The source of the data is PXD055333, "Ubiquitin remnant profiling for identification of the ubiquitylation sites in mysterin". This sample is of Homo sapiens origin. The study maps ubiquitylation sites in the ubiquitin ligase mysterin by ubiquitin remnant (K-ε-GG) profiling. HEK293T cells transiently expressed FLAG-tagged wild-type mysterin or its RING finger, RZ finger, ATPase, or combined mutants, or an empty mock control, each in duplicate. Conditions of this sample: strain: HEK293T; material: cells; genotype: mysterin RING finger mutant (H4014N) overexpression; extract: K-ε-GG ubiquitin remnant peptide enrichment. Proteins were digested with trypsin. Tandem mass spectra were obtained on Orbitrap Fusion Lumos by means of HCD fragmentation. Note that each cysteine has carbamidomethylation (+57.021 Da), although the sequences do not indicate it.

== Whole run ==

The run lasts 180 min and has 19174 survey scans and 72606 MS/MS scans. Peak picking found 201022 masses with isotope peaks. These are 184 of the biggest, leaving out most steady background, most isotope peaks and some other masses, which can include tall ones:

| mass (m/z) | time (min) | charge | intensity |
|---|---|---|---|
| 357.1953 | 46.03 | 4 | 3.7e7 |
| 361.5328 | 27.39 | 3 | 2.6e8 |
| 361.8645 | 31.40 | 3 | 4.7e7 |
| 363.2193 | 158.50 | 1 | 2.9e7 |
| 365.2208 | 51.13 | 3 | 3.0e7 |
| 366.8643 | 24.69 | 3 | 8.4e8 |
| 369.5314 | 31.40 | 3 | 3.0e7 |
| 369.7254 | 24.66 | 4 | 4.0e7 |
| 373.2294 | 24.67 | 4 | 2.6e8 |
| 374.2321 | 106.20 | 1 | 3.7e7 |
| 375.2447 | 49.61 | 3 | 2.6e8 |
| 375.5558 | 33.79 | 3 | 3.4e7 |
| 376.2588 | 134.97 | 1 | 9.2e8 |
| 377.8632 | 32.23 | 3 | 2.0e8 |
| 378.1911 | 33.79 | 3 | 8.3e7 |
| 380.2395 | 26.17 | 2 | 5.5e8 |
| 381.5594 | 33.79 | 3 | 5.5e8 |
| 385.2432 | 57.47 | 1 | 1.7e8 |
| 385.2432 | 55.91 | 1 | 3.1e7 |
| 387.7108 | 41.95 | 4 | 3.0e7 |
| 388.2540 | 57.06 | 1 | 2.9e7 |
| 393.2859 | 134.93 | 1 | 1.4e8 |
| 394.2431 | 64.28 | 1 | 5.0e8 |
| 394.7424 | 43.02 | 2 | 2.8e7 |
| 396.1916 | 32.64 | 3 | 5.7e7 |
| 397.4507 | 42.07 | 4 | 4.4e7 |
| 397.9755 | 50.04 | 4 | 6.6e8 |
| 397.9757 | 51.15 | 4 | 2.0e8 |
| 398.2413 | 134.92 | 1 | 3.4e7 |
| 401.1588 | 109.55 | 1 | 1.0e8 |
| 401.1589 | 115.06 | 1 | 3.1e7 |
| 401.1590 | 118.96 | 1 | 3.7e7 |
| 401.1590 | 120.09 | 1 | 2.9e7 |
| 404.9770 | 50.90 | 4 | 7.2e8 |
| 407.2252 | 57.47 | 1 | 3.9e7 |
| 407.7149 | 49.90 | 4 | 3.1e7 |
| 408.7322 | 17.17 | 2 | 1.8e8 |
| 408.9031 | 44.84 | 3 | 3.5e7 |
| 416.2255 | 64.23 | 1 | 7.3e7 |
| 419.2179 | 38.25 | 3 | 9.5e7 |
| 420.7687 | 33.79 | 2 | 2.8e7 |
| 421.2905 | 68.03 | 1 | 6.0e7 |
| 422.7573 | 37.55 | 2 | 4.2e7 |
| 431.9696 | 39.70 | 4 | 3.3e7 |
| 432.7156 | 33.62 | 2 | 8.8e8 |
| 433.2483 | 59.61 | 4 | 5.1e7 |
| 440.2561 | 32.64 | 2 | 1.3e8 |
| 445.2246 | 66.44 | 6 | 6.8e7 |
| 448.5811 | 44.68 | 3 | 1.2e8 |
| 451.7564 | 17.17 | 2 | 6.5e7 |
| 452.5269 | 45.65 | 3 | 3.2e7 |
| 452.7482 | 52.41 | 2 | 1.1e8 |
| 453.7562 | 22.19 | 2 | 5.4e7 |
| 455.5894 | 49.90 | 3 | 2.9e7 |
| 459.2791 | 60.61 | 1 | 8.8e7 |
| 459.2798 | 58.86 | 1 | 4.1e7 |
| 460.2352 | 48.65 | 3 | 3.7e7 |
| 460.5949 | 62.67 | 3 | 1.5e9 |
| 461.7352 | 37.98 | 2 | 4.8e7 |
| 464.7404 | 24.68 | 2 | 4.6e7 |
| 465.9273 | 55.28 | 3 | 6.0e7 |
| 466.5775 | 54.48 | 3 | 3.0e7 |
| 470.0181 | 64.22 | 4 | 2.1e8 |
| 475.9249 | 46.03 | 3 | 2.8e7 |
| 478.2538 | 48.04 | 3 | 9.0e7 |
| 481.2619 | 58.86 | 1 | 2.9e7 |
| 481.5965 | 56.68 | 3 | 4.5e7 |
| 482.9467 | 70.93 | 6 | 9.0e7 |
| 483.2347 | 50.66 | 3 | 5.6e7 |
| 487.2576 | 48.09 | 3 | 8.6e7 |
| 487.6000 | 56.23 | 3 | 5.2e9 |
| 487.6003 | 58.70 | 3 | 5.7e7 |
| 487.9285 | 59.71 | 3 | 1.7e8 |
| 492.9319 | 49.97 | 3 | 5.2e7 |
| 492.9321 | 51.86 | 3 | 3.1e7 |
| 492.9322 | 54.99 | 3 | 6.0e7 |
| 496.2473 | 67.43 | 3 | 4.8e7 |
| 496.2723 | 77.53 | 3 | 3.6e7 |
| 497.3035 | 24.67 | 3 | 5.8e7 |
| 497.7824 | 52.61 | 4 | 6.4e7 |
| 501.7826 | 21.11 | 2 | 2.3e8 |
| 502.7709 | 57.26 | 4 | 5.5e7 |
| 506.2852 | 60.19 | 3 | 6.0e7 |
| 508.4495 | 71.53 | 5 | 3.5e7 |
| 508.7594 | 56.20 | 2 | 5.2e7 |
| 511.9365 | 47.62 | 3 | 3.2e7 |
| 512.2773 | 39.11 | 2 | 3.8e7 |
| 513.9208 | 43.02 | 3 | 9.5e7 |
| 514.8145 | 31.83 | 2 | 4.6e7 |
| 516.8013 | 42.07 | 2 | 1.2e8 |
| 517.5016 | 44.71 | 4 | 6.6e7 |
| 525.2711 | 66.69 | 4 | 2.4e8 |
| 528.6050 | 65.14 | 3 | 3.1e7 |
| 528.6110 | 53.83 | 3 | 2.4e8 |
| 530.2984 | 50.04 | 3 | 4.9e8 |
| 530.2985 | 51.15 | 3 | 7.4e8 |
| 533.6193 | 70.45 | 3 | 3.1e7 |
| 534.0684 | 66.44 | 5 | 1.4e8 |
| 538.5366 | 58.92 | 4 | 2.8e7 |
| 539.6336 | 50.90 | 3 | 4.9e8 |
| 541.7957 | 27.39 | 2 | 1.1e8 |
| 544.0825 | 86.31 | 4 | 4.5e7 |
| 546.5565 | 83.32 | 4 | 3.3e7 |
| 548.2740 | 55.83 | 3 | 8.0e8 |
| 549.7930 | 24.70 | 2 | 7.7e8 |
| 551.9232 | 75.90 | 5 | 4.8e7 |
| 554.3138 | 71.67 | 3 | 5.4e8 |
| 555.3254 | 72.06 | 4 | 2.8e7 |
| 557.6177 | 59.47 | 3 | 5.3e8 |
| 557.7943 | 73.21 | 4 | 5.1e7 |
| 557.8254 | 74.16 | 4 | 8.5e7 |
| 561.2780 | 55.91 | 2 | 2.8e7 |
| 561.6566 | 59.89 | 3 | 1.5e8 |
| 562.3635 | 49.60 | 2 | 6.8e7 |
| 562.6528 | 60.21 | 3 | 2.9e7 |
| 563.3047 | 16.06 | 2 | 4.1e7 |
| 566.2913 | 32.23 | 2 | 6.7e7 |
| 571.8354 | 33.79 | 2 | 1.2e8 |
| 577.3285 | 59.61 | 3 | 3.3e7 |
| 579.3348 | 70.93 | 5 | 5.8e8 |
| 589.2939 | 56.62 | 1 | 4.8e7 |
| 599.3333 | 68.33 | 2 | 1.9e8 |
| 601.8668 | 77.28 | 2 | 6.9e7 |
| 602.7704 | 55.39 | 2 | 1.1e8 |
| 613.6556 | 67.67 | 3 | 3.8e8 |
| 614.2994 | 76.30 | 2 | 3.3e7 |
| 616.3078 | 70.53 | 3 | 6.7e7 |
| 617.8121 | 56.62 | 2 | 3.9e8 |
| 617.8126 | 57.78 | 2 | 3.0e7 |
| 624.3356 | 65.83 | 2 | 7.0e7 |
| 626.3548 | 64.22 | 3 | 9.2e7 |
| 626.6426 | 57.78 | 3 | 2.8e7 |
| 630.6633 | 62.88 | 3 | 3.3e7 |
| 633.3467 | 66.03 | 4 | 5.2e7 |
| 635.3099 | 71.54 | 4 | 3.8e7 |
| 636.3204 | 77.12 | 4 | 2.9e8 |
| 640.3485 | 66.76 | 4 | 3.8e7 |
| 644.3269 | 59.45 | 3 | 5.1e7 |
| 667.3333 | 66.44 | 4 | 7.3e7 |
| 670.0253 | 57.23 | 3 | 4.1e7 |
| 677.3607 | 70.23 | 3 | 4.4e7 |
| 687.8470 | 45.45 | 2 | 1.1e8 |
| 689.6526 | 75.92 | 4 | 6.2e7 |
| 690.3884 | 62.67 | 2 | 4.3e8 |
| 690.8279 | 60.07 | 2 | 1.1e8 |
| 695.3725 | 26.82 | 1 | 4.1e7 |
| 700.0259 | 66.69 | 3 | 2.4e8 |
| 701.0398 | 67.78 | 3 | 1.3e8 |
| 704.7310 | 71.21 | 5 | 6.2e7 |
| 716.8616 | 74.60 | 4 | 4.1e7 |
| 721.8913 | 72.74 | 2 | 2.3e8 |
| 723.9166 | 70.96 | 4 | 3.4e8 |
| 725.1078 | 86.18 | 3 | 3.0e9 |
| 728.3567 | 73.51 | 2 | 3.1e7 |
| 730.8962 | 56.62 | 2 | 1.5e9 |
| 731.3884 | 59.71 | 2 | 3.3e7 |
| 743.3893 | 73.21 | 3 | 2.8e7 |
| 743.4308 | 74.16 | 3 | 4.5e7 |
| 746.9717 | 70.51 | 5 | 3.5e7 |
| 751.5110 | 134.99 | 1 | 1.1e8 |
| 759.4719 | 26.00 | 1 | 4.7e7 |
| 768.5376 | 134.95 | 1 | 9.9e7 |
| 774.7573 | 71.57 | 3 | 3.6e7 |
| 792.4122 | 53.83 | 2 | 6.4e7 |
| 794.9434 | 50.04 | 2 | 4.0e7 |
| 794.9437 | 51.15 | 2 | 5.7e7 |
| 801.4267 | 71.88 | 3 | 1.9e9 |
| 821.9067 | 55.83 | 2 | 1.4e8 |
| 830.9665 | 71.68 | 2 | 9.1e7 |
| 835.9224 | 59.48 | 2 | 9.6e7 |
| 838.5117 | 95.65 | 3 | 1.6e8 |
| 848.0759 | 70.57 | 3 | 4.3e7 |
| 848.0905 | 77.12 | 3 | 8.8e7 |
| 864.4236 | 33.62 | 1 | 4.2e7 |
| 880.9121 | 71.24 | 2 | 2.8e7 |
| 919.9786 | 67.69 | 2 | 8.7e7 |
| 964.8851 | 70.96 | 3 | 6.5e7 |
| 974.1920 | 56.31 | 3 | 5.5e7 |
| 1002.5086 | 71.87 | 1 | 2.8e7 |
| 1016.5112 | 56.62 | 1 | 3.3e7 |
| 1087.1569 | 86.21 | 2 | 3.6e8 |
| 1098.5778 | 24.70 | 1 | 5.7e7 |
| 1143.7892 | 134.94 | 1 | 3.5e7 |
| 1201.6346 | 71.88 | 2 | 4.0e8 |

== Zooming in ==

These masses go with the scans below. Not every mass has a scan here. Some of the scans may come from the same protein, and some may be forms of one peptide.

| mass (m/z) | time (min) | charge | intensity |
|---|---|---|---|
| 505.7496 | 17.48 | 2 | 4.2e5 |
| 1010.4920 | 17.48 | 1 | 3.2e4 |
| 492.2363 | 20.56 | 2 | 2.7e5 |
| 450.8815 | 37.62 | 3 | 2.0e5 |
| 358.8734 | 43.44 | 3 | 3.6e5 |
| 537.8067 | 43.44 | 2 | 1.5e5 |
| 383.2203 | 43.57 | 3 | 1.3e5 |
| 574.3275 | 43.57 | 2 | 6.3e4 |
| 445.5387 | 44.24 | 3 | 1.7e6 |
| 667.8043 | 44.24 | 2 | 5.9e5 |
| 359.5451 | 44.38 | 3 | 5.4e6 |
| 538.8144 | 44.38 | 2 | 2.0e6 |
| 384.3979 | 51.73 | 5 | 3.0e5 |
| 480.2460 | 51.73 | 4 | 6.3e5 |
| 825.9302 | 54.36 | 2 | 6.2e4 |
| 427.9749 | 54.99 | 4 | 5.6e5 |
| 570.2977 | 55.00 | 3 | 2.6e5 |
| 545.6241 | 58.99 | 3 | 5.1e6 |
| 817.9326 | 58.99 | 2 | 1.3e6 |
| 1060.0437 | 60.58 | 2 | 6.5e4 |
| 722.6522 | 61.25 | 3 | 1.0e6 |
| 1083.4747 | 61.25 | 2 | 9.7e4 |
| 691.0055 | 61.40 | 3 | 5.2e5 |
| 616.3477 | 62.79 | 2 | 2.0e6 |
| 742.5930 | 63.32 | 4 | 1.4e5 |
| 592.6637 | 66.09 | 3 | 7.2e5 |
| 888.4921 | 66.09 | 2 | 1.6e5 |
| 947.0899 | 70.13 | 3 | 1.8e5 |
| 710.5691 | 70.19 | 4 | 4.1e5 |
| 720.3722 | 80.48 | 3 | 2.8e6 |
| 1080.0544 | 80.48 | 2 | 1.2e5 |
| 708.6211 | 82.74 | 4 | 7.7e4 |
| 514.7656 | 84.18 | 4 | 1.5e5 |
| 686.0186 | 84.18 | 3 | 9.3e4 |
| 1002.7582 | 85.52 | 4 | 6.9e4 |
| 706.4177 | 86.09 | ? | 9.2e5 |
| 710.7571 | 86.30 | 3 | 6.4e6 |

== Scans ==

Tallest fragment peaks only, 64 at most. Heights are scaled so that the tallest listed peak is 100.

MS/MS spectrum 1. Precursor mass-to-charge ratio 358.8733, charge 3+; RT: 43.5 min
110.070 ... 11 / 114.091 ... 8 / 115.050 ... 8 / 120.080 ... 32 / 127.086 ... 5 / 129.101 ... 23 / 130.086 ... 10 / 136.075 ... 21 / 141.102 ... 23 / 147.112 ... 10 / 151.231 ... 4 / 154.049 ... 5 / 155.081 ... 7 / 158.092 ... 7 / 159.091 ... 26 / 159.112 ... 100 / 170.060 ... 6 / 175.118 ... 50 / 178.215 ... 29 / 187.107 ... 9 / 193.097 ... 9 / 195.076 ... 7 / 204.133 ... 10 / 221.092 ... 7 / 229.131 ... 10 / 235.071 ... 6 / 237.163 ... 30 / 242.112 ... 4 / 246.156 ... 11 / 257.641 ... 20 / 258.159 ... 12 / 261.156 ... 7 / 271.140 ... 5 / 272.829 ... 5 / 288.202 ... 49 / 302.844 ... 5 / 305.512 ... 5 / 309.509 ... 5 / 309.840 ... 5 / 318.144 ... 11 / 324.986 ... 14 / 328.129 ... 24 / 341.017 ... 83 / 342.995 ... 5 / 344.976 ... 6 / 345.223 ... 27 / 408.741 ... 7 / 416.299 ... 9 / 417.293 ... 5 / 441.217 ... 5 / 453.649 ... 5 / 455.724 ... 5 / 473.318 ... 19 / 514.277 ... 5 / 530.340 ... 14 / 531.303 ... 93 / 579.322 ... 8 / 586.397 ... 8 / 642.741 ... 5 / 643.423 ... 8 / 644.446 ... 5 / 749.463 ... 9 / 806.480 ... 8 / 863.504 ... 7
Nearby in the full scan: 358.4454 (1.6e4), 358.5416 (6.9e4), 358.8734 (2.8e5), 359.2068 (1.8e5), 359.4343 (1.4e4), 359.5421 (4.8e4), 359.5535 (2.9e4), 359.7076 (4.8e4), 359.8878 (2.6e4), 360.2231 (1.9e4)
Annotation: {"y1": 175.118, "y2": 288.202, "y3": 530.340, "y4": 643.423, "y5": 806.480, "y6": 863.504, "y1-NH3": 158.092, "b2-NH3": 195.076, "imm(Y)": 136.075}
Top hit: NPGYIK[+114.0429]LR, probability 0.99
From: Prohibitin-2 (PHB2, Q99623)

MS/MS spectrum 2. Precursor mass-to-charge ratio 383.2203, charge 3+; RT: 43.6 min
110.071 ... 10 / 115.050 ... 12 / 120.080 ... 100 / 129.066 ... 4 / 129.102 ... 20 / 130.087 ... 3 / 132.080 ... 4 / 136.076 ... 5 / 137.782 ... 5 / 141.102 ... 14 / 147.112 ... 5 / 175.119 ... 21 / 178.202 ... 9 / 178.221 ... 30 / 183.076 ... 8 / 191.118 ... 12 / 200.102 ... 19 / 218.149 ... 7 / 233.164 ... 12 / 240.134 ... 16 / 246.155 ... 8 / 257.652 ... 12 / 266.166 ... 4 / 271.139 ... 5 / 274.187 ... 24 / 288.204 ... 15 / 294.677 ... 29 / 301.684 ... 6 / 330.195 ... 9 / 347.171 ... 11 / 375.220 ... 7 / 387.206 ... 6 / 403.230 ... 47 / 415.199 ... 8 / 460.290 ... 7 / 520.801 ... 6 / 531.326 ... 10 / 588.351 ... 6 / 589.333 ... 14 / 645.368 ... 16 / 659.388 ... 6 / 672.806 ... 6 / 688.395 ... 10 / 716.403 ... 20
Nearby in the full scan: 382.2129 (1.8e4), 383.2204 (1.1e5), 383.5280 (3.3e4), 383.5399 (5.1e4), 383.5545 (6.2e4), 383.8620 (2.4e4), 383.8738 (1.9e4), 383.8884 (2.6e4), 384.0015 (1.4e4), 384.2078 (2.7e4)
Annotation: {"y1": 147.112, "y2": 218.149, "y3": 460.290, "y4": 589.333, "y5": 688.395, "b2": 200.102, "b3": 347.171, "y1-H2O": 129.102, "y1-NH3": 130.087, "b2-NH3": 183.076, "imm(F)": 120.080}
Top hit: AQFLVEK[+114.0429]AK, probability 0.99
From: Prohibitin-2 (PHB2, Q99623)

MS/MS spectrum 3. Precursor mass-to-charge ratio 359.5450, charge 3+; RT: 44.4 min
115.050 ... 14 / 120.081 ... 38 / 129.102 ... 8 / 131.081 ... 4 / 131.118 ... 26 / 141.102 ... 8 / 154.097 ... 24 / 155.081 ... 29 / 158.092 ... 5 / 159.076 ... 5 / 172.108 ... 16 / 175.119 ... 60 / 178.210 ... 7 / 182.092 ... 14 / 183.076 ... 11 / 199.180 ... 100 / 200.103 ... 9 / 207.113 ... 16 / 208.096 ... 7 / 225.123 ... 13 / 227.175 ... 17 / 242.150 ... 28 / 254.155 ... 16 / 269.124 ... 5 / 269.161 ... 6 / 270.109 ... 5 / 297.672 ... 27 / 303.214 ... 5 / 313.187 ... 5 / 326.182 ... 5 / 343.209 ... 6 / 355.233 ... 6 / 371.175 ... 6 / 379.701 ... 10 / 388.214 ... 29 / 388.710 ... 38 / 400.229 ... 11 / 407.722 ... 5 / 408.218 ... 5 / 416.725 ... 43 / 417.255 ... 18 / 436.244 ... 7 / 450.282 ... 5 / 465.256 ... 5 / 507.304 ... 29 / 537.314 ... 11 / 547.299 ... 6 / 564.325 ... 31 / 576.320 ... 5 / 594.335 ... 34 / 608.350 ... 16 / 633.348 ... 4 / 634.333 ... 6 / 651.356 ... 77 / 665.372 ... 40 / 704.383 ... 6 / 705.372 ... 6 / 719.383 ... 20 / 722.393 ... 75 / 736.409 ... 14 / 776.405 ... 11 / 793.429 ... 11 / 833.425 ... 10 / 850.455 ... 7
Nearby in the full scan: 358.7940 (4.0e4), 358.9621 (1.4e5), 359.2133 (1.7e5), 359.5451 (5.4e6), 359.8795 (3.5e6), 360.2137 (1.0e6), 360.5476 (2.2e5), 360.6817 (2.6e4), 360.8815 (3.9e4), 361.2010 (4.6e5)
Annotation: {"y1": 175.119, "y2": 417.255, "y3": 564.325, "y4": 651.356, "y4++": 326.182, "y5": 722.393, "y6": 850.455, "b2": 227.175, "b3": 355.233, "y1-NH3": 158.092, "y2-NH3": 400.229, "y3-NH3": 547.299, "y4-H2O": 633.348, "y4-NH3": 634.333, "y5-H2O": 704.383, "y5-NH3": 705.372, "y6-NH3": 833.425, "y6-H2O++": 416.725, "a2": 199.180, "int. AS-CO": 131.081, "int. AS": 159.076, "int. QA-CO": 172.108, "int. QA": 200.103, "int. LQ": 242.150, "int. LQA": 313.187, "imm(F)": 120.081}
Top hit: LLQASFK[+114.0429]R, probability 0.99
From: Microtubule-associated protein RP/EB family member 2 (MAPRE2, Q15555)

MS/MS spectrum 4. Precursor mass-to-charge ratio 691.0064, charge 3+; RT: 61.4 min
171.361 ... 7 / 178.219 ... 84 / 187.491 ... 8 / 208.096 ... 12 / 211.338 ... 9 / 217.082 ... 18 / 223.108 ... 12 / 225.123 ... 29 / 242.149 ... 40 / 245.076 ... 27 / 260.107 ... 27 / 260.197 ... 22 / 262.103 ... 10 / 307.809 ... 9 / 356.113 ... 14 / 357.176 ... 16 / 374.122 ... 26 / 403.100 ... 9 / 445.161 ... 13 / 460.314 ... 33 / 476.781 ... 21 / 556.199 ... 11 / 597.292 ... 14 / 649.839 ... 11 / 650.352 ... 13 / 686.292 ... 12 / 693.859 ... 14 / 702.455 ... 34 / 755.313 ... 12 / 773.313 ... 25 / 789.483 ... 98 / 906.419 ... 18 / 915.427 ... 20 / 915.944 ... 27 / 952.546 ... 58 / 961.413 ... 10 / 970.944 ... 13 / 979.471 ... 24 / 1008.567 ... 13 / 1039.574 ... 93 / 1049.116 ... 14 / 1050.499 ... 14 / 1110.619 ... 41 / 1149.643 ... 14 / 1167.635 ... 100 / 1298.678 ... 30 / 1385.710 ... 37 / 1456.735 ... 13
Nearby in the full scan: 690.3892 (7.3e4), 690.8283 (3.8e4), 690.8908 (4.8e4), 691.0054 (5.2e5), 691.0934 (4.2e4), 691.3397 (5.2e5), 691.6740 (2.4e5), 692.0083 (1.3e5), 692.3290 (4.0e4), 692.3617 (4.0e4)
Annotation: {"y2": 260.197, "y4": 460.314, "y5": 702.455, "y6": 789.483, "y7": 952.546, "y7++": 476.781, "y8": 1039.574, "y9": 1110.619, "y10": 1167.635, "y11": 1298.678, "y11++": 649.839, "y12": 1385.710, "y13": 1456.735, "y16++": 915.427, "y17++": 979.471, "b2": 242.149, "b3": 357.176, "b6": 686.292, "b16++": 906.419, "y10-H2O": 1149.643, "y17-NH3++": 970.944, "b2-NH3": 225.123, "b7-H2O": 755.313, "int. DE-CO": 217.082, "int. DE": 245.076, "int. MGA": 260.107, "int. DEE": 374.122}
Top hit: LQDEEASMGASYSK[+114.0429]SLIK, probability 0.99
From: Fanconi anemia group D2 protein (FANCD2, Q9BXW9)

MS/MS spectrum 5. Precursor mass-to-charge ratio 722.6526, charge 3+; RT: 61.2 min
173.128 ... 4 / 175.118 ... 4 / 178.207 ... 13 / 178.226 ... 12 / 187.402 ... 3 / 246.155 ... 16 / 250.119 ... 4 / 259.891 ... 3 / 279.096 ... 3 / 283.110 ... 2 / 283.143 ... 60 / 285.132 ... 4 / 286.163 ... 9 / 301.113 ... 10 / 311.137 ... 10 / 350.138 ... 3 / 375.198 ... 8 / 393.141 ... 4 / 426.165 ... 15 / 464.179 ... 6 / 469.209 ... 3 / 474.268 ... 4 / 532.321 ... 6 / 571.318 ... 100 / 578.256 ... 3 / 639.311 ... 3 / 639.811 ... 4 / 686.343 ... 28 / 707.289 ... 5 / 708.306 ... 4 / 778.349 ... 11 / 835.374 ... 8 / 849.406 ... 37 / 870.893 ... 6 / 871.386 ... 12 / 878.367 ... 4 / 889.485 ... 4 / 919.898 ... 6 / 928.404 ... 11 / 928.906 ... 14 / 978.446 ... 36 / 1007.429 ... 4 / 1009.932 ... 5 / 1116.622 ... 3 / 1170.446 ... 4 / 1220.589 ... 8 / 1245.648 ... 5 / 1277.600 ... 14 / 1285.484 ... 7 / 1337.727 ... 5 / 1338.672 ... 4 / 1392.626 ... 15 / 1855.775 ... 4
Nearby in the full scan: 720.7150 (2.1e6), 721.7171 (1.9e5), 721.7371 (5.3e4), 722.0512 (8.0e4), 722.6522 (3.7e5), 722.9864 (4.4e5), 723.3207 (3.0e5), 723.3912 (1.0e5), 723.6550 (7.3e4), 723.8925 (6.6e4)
Annotation: {"y1": 175.118, "y2": 246.155, "y3": 375.198, "y4": 474.268, "y5": 571.318, "y5++": 286.163, "y6": 686.343, "y7": 849.406, "y8": 978.446, "y9": 1220.589, "y10": 1277.600, "y10++": 639.311, "y11": 1392.626, "y12++": 778.349, "y13++": 835.374, "y14++": 870.893, "y15": 1855.775, "y15++": 928.404, "y16++": 1009.932, "b2": 311.137, "b3": 426.165, "y15-NH3++": 919.898, "a2": 283.143, "int. YD": 279.096, "int. DAN": 301.113, "int. NYD": 393.141, "int. YDAN": 464.179, "int. YDGK[+114.0429]": 578.256, "y10++ M+1": 639.811, "y15++ M+1": 928.906}
Top hit: FYDANYDGK[+114.0429]EYDPVEAR, probability 0.99
From: Microtubule-associated protein RP/EB family member 2 (MAPRE2, Q15555)

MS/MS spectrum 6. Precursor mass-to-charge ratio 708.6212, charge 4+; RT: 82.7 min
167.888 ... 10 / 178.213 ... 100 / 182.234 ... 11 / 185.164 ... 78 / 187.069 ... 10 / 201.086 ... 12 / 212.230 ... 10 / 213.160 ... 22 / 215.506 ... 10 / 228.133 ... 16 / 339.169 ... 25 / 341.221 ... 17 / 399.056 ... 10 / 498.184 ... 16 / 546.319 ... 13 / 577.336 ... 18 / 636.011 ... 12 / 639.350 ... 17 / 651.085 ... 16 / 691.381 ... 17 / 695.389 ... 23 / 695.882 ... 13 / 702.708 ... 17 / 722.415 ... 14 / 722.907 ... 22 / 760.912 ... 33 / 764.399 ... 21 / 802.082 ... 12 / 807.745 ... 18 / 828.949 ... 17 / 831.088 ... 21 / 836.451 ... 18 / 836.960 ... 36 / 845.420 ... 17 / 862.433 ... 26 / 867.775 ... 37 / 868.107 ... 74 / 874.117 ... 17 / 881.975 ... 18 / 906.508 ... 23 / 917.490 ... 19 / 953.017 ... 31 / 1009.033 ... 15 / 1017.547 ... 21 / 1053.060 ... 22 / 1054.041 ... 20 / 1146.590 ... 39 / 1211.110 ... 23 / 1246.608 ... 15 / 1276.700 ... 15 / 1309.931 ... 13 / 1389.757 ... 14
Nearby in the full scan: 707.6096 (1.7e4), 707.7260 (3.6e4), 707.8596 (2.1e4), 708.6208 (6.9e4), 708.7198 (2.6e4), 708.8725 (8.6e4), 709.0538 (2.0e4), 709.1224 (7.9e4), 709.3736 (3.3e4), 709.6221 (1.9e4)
Annotation: {"y5": 577.336, "y6": 691.381, "y8": 906.508, "y12": 1276.700, "y13": 1389.757, "y13++": 695.389, "y14++": 760.912, "y15++": 881.975, "y16++": 917.490, "y17++": 953.017, "y18++": 1017.547, "y19++": 1053.060, "y21+++": 764.399, "y23+++": 831.088, "b2": 213.160, "b3": 341.221, "y18-NH3++": 1009.033, "b16-H2O++": 862.433, "a2": 185.164}
Top hit: IVQAEGEAEAAK[+114.0429]MLGEALSKNPGYIK, probability 0.99
From: Prohibitin-2 (PHB2, Q99623)

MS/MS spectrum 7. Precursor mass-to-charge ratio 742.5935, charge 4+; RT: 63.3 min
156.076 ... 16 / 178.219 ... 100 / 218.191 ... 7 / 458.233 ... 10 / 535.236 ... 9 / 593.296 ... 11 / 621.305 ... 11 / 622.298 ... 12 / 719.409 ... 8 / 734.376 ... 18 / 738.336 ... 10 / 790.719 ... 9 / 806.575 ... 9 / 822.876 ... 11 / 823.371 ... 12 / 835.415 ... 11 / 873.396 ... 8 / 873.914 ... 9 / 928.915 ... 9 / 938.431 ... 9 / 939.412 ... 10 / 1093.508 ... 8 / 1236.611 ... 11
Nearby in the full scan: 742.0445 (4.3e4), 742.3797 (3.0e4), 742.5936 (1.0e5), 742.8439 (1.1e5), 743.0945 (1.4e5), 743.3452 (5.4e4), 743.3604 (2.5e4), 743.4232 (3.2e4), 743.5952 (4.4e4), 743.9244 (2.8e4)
Annotation: {"y1": 156.076, "y4": 458.233, "y5": 621.305, "y6": 734.376, "y7": 835.415, "y9": 1093.508, "b13++": 822.876, "b14++": 873.396, "b15-H2O++": 928.915, "parent-NH3++++": 738.336, "b13++ M+1": 823.371}
Top hit: K[+114.0429]SLLSHEFQDETDTEEETLYSSKH, probability 0.90
From: Carboxypeptidase D (CPD, O75976)

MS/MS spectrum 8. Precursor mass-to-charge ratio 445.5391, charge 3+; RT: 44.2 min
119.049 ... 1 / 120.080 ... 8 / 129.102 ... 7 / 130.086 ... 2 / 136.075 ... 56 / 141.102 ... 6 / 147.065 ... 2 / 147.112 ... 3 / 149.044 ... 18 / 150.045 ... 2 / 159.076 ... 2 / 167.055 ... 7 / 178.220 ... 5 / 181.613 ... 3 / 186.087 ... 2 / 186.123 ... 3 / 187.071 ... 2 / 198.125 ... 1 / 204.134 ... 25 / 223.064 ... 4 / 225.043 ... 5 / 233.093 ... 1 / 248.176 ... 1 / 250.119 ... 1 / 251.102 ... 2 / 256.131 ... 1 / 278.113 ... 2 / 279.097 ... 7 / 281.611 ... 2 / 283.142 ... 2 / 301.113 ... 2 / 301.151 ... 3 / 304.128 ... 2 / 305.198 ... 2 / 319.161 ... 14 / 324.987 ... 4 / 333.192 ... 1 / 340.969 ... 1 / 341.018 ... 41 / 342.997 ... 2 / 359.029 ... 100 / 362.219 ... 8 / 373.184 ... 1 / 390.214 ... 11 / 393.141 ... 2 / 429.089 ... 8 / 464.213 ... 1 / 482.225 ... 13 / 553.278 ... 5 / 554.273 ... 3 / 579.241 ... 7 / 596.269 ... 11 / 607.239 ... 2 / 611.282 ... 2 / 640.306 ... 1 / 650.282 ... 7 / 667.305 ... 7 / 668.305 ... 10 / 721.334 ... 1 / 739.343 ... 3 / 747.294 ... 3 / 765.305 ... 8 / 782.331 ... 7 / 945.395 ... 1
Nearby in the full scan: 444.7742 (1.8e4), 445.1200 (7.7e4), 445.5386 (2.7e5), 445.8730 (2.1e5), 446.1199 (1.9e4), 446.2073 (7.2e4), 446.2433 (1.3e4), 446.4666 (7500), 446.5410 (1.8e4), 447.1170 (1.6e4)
Annotation: {"y1": 147.112, "y2": 204.134, "y3": 319.161, "y4": 482.225, "y5": 596.269, "y6": 667.305, "y7": 782.331, "y8": 945.395, "b2": 390.214, "b3": 553.278, "b4": 668.305, "b5": 739.343, "y1-H2O": 129.102, "y1-NH3": 130.086, "y2-H2O": 186.123, "y3-H2O": 301.151, "y4-H2O": 464.213, "y5-NH3": 579.241, "y7-NH3": 765.305, "b2-NH3": 373.184, "b5-H2O": 721.334, "a2": 362.219, "a4": 640.306, "int. DA-CO": 159.076, "int. AN": 186.087, "int. DA": 187.071, "int. NY-CO": 250.119, "int. YD-CO": 251.102, "int. NY": 278.113, "int. YD": 279.097, "int. DAN": 301.113, "int. NYD": 393.141, "imm(F)": 120.080, "imm(Y)": 136.075}
Top hit: K[+114.0429]FYDANYDGK, probability 0.99
From: Microtubule-associated protein RP/EB family member 2 (MAPRE2, Q15555)

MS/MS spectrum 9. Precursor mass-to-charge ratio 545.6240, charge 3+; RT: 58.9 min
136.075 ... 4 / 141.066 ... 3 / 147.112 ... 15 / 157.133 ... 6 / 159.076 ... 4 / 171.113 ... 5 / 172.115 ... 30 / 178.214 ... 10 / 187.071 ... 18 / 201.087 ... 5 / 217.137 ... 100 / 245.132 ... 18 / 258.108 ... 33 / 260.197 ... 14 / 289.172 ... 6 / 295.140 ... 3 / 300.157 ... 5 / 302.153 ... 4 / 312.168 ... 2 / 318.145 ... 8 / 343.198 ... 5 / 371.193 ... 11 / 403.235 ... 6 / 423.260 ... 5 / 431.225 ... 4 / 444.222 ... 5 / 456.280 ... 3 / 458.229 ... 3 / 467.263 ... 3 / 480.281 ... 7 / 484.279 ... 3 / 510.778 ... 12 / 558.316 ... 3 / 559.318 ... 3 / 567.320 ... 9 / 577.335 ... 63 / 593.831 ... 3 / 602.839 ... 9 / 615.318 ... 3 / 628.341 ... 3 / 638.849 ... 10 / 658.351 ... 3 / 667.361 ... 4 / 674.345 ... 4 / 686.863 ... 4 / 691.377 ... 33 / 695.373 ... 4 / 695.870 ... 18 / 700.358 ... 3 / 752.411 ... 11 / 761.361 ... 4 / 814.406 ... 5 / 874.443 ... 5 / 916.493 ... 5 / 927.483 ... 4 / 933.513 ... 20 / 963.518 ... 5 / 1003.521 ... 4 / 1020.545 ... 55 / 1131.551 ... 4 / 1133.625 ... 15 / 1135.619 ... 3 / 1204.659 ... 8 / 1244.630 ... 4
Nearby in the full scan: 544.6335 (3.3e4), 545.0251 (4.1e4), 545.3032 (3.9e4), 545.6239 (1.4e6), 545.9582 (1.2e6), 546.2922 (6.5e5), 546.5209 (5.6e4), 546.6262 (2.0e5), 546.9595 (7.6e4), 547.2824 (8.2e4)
Annotation: {"y1": 147.112, "y2": 260.197, "y3": 423.260, "y4": 480.281, "y5": 577.335, "y5++": 289.172, "y6": 691.377, "y7": 933.513, "y7++": 467.263, "y8": 1020.545, "y8++": 510.778, "y9": 1133.625, "y9++": 567.320, "y10": 1204.659, "y10++": 602.839, "y11++": 667.361, "y12++": 695.870, "y13++": 752.411, "b2": 245.132, "b3": 302.153, "b6": 615.318, "y6-NH3": 674.345, "y7-NH3": 916.493, "y8-NH3": 1003.521, "y9-H2O++": 558.316, "y10-H2O++": 593.831, "y11-H2O++": 658.351, "y12-H2O++": 686.863, "a2": 217.137, "int. GE-CO": 159.076, "int. LG": 171.113, "int. GE": 187.071, "int. EA": 201.087, "int. GEA": 258.108, "int. LGE": 300.157, "int. PGY": 318.145, "int. LGEA": 371.193, "int. SK[+114.0429]N": 444.222, "imm(Y)": 136.075}
Top hit: MLGEALSK[+114.0429]NPGYIK, probability 0.99
From: Prohibitin-2 (PHB2, Q99623)

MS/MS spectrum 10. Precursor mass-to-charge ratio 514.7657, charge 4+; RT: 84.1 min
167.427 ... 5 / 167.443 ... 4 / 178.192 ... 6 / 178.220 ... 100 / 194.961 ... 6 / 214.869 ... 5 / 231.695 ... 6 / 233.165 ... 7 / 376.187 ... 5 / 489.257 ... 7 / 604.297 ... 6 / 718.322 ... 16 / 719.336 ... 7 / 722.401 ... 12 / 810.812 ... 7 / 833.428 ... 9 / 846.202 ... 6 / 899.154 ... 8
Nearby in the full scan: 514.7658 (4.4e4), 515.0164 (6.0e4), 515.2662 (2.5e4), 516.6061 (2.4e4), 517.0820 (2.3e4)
Annotation: {"y4": 722.401, "b4": 489.257, "b6": 718.322, "y5-NH3": 833.428}
Top hit: GRFQDNLDFIQWFK[+114.0429]K, probability 0.60
From: Microtubule-associated protein RP/EB family member 2 (MAPRE2, Q15555), if the peptide is right

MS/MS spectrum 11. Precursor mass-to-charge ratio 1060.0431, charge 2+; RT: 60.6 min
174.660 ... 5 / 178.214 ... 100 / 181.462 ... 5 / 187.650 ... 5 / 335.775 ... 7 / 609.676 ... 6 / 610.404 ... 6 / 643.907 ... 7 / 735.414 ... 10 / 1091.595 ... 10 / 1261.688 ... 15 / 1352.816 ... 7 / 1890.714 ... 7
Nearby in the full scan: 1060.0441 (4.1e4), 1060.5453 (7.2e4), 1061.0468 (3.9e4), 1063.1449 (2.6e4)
Annotation: {"y5": 735.414, "y8": 1091.595, "y10": 1261.688}
Top hit: TGESQNQLAVDQIAFQK[+114.0429]K, probability 0.55
From: Fanconi anemia group D2 protein (FANCD2, Q9BXW9), if the peptide is right

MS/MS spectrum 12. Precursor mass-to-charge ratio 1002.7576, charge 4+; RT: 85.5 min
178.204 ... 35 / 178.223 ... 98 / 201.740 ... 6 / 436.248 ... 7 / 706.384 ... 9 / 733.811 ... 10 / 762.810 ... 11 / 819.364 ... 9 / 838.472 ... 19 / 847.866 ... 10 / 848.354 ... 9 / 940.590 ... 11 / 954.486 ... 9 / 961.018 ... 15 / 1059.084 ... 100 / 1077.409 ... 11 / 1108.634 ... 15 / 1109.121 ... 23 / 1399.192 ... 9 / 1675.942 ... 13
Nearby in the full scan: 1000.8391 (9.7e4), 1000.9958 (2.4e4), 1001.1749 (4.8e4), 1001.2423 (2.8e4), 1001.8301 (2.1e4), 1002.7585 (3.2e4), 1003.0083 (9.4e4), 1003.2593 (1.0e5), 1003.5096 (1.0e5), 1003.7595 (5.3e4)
Annotation: {"y7": 940.590, "y14": 1675.942, "y14++": 838.472, "y17++": 961.018, "y19++": 1059.084, "y19+++": 706.384, "y20++": 1108.634}
Top hit: GAGFNQNN[+0.9840]GAGSENFGLGVVPVSASPSSVEVHPVLEK[+114.0429]LK, probability 0.35; else GAGFNQN[+0.9840]NGAGSENFGLGVVPVSASPSSVEVHPVLEK[+114.0429]LK, probability 0.05; else GAGFN[+0.9840]QNNGAGSENFGLGVVPVSASPSSVEVHPVLEK[+114.0429]LK, probability 0.05; else GAGFNQNNGAGSEN[+0.9840]FGLGVVPVSASPSSVEVHPVLEK[+114.0429]LK, probability 0.05
From: YTH domain-containing family protein 3 (YTHDF3, Q7Z739), if the peptide is right

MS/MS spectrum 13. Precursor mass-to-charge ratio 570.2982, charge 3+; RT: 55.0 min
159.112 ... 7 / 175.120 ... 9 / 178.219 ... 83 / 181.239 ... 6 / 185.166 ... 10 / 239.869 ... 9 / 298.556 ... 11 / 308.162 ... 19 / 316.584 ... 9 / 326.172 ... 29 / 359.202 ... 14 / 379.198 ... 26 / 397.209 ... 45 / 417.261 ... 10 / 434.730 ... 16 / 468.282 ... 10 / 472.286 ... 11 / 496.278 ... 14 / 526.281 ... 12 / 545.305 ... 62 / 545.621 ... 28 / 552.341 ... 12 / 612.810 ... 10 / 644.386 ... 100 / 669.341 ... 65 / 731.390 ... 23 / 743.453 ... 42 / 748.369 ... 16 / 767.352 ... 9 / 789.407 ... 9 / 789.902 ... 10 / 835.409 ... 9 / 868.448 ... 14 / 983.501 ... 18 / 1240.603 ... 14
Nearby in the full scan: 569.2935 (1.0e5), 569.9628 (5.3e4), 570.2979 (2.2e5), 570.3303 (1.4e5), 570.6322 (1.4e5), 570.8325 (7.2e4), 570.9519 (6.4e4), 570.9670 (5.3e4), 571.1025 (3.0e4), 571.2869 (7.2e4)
Annotation: {"y1": 175.120, "y3": 359.202, "y4": 472.286, "y6": 731.390, "y7": 868.448, "y7++": 434.730, "y10++": 612.810, "y11++": 669.341}
Top hit: EK[+114.0429]LDLQHCVLPSR, probability 0.99
From: Fanconi anemia group D2 protein (FANCD2, Q9BXW9)

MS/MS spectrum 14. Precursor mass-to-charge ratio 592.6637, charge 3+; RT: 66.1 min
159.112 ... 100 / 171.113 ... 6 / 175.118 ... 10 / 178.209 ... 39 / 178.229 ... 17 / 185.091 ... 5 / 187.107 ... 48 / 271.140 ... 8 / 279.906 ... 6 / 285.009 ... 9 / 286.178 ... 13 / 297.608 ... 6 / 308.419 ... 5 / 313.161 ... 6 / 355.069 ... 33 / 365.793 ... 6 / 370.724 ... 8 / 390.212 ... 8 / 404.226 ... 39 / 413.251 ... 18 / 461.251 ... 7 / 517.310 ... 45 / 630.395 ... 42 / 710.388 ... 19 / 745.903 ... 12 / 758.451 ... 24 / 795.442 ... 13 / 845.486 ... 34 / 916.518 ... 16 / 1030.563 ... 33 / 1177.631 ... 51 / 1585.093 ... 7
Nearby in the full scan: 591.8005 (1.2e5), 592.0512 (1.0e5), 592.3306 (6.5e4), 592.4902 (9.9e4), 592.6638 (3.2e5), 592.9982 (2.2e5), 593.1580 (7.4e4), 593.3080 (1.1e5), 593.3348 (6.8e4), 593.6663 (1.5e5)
Annotation: {"y1": 175.118, "y3": 404.226, "y4": 517.310, "y5": 630.395, "y6": 758.451, "y7": 845.486, "y8": 916.518, "y9": 1030.563, "y10": 1177.631, "y11++": 710.388, "y12++": 745.903, "y13++": 795.442, "b2": 187.107, "b3": 286.178, "y6-H2O++": 370.724, "a2": 159.112, "int. VA": 171.113, "int. K[+114.0429]F": 390.212, "int. VAK[+114.0429]": 413.251, "int. AK[+114.0429]F": 461.251}
Top hit: SVVAK[+114.0429]FNASQLITQR, probability 0.99
From: Prohibitin-2 (PHB2, Q99623)

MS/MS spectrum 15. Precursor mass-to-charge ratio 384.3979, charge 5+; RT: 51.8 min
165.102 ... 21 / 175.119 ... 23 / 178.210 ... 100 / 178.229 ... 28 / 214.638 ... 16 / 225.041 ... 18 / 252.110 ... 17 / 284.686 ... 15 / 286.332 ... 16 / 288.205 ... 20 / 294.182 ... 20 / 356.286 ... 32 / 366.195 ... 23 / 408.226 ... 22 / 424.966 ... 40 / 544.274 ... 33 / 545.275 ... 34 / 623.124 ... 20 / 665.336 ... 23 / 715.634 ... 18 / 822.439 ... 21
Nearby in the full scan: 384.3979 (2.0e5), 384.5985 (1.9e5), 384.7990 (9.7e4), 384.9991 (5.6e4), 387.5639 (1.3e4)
Annotation: {"y2": 294.182, "y3": 408.226, "y8++": 544.274, "y10++": 665.336}
Top hit: FQAK[+114.0429]LEHEYIHNFK, probability 0.90
From: Microtubule-associated protein RP/EB family member 2 (MAPRE2, Q15555) (or a close relative)

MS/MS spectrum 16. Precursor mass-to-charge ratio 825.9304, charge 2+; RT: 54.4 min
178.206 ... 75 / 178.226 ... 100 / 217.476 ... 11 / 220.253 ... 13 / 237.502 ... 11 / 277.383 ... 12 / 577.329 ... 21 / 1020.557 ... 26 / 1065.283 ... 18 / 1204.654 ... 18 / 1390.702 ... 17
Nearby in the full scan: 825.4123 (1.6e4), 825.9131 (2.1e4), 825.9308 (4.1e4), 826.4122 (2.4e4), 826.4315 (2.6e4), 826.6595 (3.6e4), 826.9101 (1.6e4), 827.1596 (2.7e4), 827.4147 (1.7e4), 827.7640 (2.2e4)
Compared with scan 9, the neutral mass is about 16.00 Da heavier. Shared peaks include scan 9's y5, y8 and y10.
Annotation: {"y5": 577.329, "y8": 1020.557, "y10": 1204.654}
Top hit: M[+15.9949]LGEALSK[+114.0429]NPGYIK, probability 0.60
From: Prohibitin-2 (PHB2, Q99623), if the peptide is right

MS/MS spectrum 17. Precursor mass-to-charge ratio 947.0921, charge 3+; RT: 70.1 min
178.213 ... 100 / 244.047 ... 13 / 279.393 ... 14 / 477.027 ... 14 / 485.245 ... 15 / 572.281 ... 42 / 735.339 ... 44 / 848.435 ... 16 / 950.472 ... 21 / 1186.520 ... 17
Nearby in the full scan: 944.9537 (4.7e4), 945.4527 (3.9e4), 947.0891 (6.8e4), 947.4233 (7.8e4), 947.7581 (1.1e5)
Annotation: {"y3": 485.245, "y4": 572.281, "y5": 735.339, "y6": 848.435, "b10": 1186.520}
Top hit: SLLSHEFQDETDTEEETLYSSK[+114.0429]H, probability 0.60
From: Carboxypeptidase D (CPD, O75976), if the peptide is right

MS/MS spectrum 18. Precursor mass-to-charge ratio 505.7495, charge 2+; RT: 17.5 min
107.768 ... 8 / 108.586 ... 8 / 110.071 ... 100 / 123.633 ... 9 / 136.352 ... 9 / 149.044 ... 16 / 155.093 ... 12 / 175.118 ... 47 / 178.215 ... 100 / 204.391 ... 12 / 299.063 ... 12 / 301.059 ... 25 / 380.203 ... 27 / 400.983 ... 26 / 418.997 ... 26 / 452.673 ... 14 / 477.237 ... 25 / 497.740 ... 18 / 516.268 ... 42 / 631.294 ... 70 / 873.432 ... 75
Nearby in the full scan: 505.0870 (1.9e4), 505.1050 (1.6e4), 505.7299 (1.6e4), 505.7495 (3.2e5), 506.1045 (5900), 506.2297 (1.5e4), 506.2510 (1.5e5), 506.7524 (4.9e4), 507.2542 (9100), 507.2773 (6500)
Annotation: {"y1": 175.118, "y4": 516.268, "y5": 631.294, "y6": 873.432, "b2": 380.203, "imm(H)": 110.071}
Top hit: HK[+114.0429]DGFHR, probability 0.99
From: Carboxypeptidase D (CPD, O75976)

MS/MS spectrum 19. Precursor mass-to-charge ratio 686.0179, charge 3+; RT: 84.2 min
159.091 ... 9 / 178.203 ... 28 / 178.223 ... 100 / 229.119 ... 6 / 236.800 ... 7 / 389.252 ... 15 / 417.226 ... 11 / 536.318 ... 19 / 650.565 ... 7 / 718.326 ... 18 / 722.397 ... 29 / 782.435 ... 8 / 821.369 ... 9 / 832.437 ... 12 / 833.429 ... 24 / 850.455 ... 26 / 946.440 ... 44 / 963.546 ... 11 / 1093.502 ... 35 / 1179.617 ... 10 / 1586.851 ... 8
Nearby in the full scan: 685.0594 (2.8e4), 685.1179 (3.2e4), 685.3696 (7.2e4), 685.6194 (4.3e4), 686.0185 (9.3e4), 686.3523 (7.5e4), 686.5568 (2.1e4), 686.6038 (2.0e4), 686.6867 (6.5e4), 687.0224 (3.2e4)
Annotation: {"y2": 389.252, "y3": 536.318, "y4": 722.397, "y5": 850.455, "y6": 963.546, "b6": 718.326, "b8": 946.440, "b9": 1093.502, "y5-NH3": 833.429, "int. LD": 229.119, "imm(W)": 159.091}
Top hit: GRFQDNLDFIQWFK[+114.0429]K, probability 0.98
From: Microtubule-associated protein RP/EB family member 2 (MAPRE2, Q15555)

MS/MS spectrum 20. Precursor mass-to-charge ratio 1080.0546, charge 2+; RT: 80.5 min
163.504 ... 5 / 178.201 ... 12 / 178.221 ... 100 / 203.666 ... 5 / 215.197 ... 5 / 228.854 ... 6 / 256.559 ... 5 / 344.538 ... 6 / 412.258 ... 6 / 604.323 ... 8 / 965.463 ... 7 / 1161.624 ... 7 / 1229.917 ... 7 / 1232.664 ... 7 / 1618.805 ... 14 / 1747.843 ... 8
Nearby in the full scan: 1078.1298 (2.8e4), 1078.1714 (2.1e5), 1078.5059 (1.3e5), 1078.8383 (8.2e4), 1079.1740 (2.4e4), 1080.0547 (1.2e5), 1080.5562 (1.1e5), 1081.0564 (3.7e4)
Annotation: {"y6": 604.323, "y10": 1161.624, "y11": 1232.664, "y15": 1618.805, "y16": 1747.843, "b4": 412.258, "y18-NH3++": 965.463}
Top hit: IVQAEGEAEAAK[+114.0429]MLGEALSK, probability 0.90
From: Prohibitin-2 (PHB2, Q99623)

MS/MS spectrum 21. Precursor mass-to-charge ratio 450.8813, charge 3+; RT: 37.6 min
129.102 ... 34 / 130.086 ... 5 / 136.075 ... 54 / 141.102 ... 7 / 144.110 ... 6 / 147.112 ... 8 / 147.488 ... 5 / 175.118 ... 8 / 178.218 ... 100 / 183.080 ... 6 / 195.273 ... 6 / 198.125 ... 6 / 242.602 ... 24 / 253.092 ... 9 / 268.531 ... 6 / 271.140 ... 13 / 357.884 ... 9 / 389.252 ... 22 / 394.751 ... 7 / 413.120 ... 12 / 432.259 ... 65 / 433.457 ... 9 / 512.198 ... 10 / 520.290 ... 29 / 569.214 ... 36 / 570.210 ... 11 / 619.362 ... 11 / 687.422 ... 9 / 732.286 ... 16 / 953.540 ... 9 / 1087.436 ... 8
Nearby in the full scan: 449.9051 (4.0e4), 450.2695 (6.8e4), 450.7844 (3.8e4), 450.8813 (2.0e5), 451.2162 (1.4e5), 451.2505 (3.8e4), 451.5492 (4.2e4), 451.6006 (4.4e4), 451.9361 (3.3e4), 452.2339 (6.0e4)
Annotation: {"y1": 147.112, "y2": 389.252, "y3": 520.290, "y4": 619.362, "b2": 253.092, "b3": 413.120, "b4": 512.198, "b5": 569.214, "b6": 732.286, "y1-H2O": 129.102, "y1-NH3": 130.086, "imm(Y)": 136.075}
Top hit: HDCVGYVMK[+114.0429]K, probability 0.99
From: Ubiquitin carboxyl-terminal hydrolase 11 (USP11, P51784)

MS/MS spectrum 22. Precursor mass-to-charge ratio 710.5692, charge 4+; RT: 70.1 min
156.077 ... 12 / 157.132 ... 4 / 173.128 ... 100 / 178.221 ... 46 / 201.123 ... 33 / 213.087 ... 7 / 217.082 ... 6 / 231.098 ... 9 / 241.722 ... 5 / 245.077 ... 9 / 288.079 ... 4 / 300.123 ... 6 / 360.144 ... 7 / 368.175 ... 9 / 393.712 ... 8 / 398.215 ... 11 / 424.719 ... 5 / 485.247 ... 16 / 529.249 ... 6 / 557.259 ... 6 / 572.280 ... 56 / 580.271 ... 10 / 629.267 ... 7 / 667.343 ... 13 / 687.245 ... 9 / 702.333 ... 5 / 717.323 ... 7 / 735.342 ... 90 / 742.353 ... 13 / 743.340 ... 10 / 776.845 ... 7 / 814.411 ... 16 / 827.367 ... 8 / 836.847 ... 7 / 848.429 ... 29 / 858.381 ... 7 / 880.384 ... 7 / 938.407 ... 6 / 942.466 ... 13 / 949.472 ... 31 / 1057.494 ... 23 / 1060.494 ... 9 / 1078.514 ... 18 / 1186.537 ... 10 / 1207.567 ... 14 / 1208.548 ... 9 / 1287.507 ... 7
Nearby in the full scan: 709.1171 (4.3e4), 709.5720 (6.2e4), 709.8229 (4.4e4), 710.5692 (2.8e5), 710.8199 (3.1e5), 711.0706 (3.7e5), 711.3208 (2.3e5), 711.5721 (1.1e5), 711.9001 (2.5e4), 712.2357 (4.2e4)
Annotation: {"y1": 156.077, "y2": 398.215, "y3": 485.247, "y4": 572.280, "y5": 735.342, "y5++": 368.175, "y6": 848.429, "y6++": 424.719, "y7": 949.472, "y8": 1078.514, "y9": 1207.567, "y12++": 776.845, "y13++": 827.367, "y21+++": 880.384, "b2": 201.123, "b6": 667.343, "b7": 814.411, "b8": 942.466, "b9": 1057.494, "b9++": 529.249, "b10": 1186.537, "a2": 173.128, "int. ET-H2O": 213.087, "int. TD": 217.082, "int. ET": 231.098, "int. DE": 245.077, "int. YSSK[+114.0429]": 580.271}
Top hit: SLLSHEFQDETDTEEETLYSSK[+114.0429]H, probability 0.99
From: Carboxypeptidase D (CPD, O75976)

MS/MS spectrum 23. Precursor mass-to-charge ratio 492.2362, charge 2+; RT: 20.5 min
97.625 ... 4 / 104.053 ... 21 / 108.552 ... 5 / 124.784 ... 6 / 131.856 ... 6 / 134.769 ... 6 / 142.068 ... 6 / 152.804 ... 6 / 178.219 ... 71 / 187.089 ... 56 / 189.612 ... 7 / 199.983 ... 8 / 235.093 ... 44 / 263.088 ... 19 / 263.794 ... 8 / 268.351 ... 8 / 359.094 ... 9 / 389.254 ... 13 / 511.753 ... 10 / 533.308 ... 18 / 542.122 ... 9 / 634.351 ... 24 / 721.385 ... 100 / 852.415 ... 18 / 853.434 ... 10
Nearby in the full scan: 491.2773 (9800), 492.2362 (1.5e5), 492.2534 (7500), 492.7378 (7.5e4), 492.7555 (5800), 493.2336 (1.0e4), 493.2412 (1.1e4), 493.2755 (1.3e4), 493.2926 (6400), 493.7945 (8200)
Annotation: {"y2": 389.254, "y4": 533.308, "y5": 634.351, "y6": 721.385, "y7": 852.415, "b2": 263.088, "a2": 235.093, "imm(M)": 104.053}
Top hit: MMSTGSK[+114.0429]K, probability 0.55; else MMSTGSKK[+114.0429], probability 0.45
The doubt is over which residue is modified.
From: Carboxypeptidase D (CPD, O75976)

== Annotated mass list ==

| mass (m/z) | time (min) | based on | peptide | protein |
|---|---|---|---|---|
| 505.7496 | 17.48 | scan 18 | HK[+114.0429]DGFHR | CPD |
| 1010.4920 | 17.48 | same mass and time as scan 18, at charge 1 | HK[+114.0429]DGFHR | CPD |
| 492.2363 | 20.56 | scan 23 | MMSTGSK[+114.0429]K (site uncertain) | CPD |
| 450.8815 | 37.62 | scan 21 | HDCVGYVMK[+114.0429]K | USP11 |
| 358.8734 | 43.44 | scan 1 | NPGYIK[+114.0429]LR | PHB2 |
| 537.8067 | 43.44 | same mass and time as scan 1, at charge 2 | NPGYIK[+114.0429]LR | PHB2 |
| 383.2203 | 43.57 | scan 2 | AQFLVEK[+114.0429]AK | PHB2 |
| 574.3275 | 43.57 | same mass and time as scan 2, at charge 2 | AQFLVEK[+114.0429]AK | PHB2 |
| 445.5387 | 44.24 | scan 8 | K[+114.0429]FYDANYDGK | MAPRE2 |
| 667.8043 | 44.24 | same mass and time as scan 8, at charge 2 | K[+114.0429]FYDANYDGK | MAPRE2 |
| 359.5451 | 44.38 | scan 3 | LLQASFK[+114.0429]R | MAPRE2 |
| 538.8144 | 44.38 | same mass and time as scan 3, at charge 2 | LLQASFK[+114.0429]R | MAPRE2 |
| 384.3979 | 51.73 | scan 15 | FQAK[+114.0429]LEHEYIHNFK | MAPRE2 (or a close relative) |
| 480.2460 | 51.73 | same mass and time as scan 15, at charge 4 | FQAK[+114.0429]LEHEYIHNFK | MAPRE2 (or a close relative) |
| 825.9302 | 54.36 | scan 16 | M[+15.9949]LGEALSK[+114.0429]NPGYIK (uncertain) | PHB2, if the peptide is right |
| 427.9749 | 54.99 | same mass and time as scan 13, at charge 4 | EK[+114.0429]LDLQHCVLPSR | FANCD2 |
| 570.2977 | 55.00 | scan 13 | EK[+114.0429]LDLQHCVLPSR | FANCD2 |
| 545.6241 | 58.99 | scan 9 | MLGEALSK[+114.0429]NPGYIK | PHB2 |
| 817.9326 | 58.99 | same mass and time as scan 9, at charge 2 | MLGEALSK[+114.0429]NPGYIK | PHB2 |
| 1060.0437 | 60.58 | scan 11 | TGESQNQLAVDQIAFQK[+114.0429]K (uncertain) | FANCD2, if the peptide is right |
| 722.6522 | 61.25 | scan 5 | FYDANYDGK[+114.0429]EYDPVEAR | MAPRE2 |
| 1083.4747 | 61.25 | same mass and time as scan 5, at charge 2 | FYDANYDGK[+114.0429]EYDPVEAR | MAPRE2 |
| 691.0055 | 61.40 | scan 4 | LQDEEASMGASYSK[+114.0429]SLIK | FANCD2 |
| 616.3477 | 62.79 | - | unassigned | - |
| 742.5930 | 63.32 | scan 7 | K[+114.0429]SLLSHEFQDETDTEEETLYSSKH | CPD |
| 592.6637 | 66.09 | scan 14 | SVVAK[+114.0429]FNASQLITQR | PHB2 |
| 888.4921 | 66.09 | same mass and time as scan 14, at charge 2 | SVVAK[+114.0429]FNASQLITQR | PHB2 |
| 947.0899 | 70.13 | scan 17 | SLLSHEFQDETDTEEETLYSSK[+114.0429]H (uncertain) | CPD, if the peptide is right |
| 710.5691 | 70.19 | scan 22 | SLLSHEFQDETDTEEETLYSSK[+114.0429]H | CPD |
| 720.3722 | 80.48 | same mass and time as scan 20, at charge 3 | IVQAEGEAEAAK[+114.0429]MLGEALSK | PHB2 |
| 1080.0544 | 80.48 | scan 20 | IVQAEGEAEAAK[+114.0429]MLGEALSK | PHB2 |
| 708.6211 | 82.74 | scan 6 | IVQAEGEAEAAK[+114.0429]MLGEALSKNPGYIK | PHB2 |
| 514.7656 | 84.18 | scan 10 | GRFQDNLDFIQWFK[+114.0429]K (uncertain) | MAPRE2, if the peptide is right |
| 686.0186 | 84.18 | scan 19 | GRFQDNLDFIQWFK[+114.0429]K | MAPRE2 |
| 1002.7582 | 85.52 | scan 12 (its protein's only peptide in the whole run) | GAGFNQNN[+0.9840]GAGSENFGLGVVPVSASPSSVEVHPVLEK[+114.0429]LK (only a guess) | YTHDF3, if the peptide is right (rests on one peptide) |
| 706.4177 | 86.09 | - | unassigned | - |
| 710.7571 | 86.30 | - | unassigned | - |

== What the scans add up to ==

- Scans 1, 2, 6, 9, 14 and 20: 6 peptides of Prohibitin-2 (PHB2, Q99623). These scans cover residues 143-157, 210-218 and 225-252 of its 299 residues. Scan 16 may belong here too.
- Scans 3, 5, 8, 15 and 19: 5 peptides of Microtubule-associated protein RP/EB family member 2 (MAPRE2, Q15555). These scans cover residues 106-127 and 142-173 of its 327 residues. 1 of the peptides could also come from a close relative. Scan 10 may belong here too.
- Scans 4 and 13: 2 peptides of Fanconi anemia group D2 protein (FANCD2, Q9BXW9). These scans cover residues 120-137 and 303-315 of its 1451 residues. Scan 11 may belong here too.
- Scans 7, 18, 22 and 23: 4 peptides of Carboxypeptidase D (CPD, O75976). These scans cover residues 1330-1336 and 1350-1380 of its 1380 residues. Scan 17 may belong here too.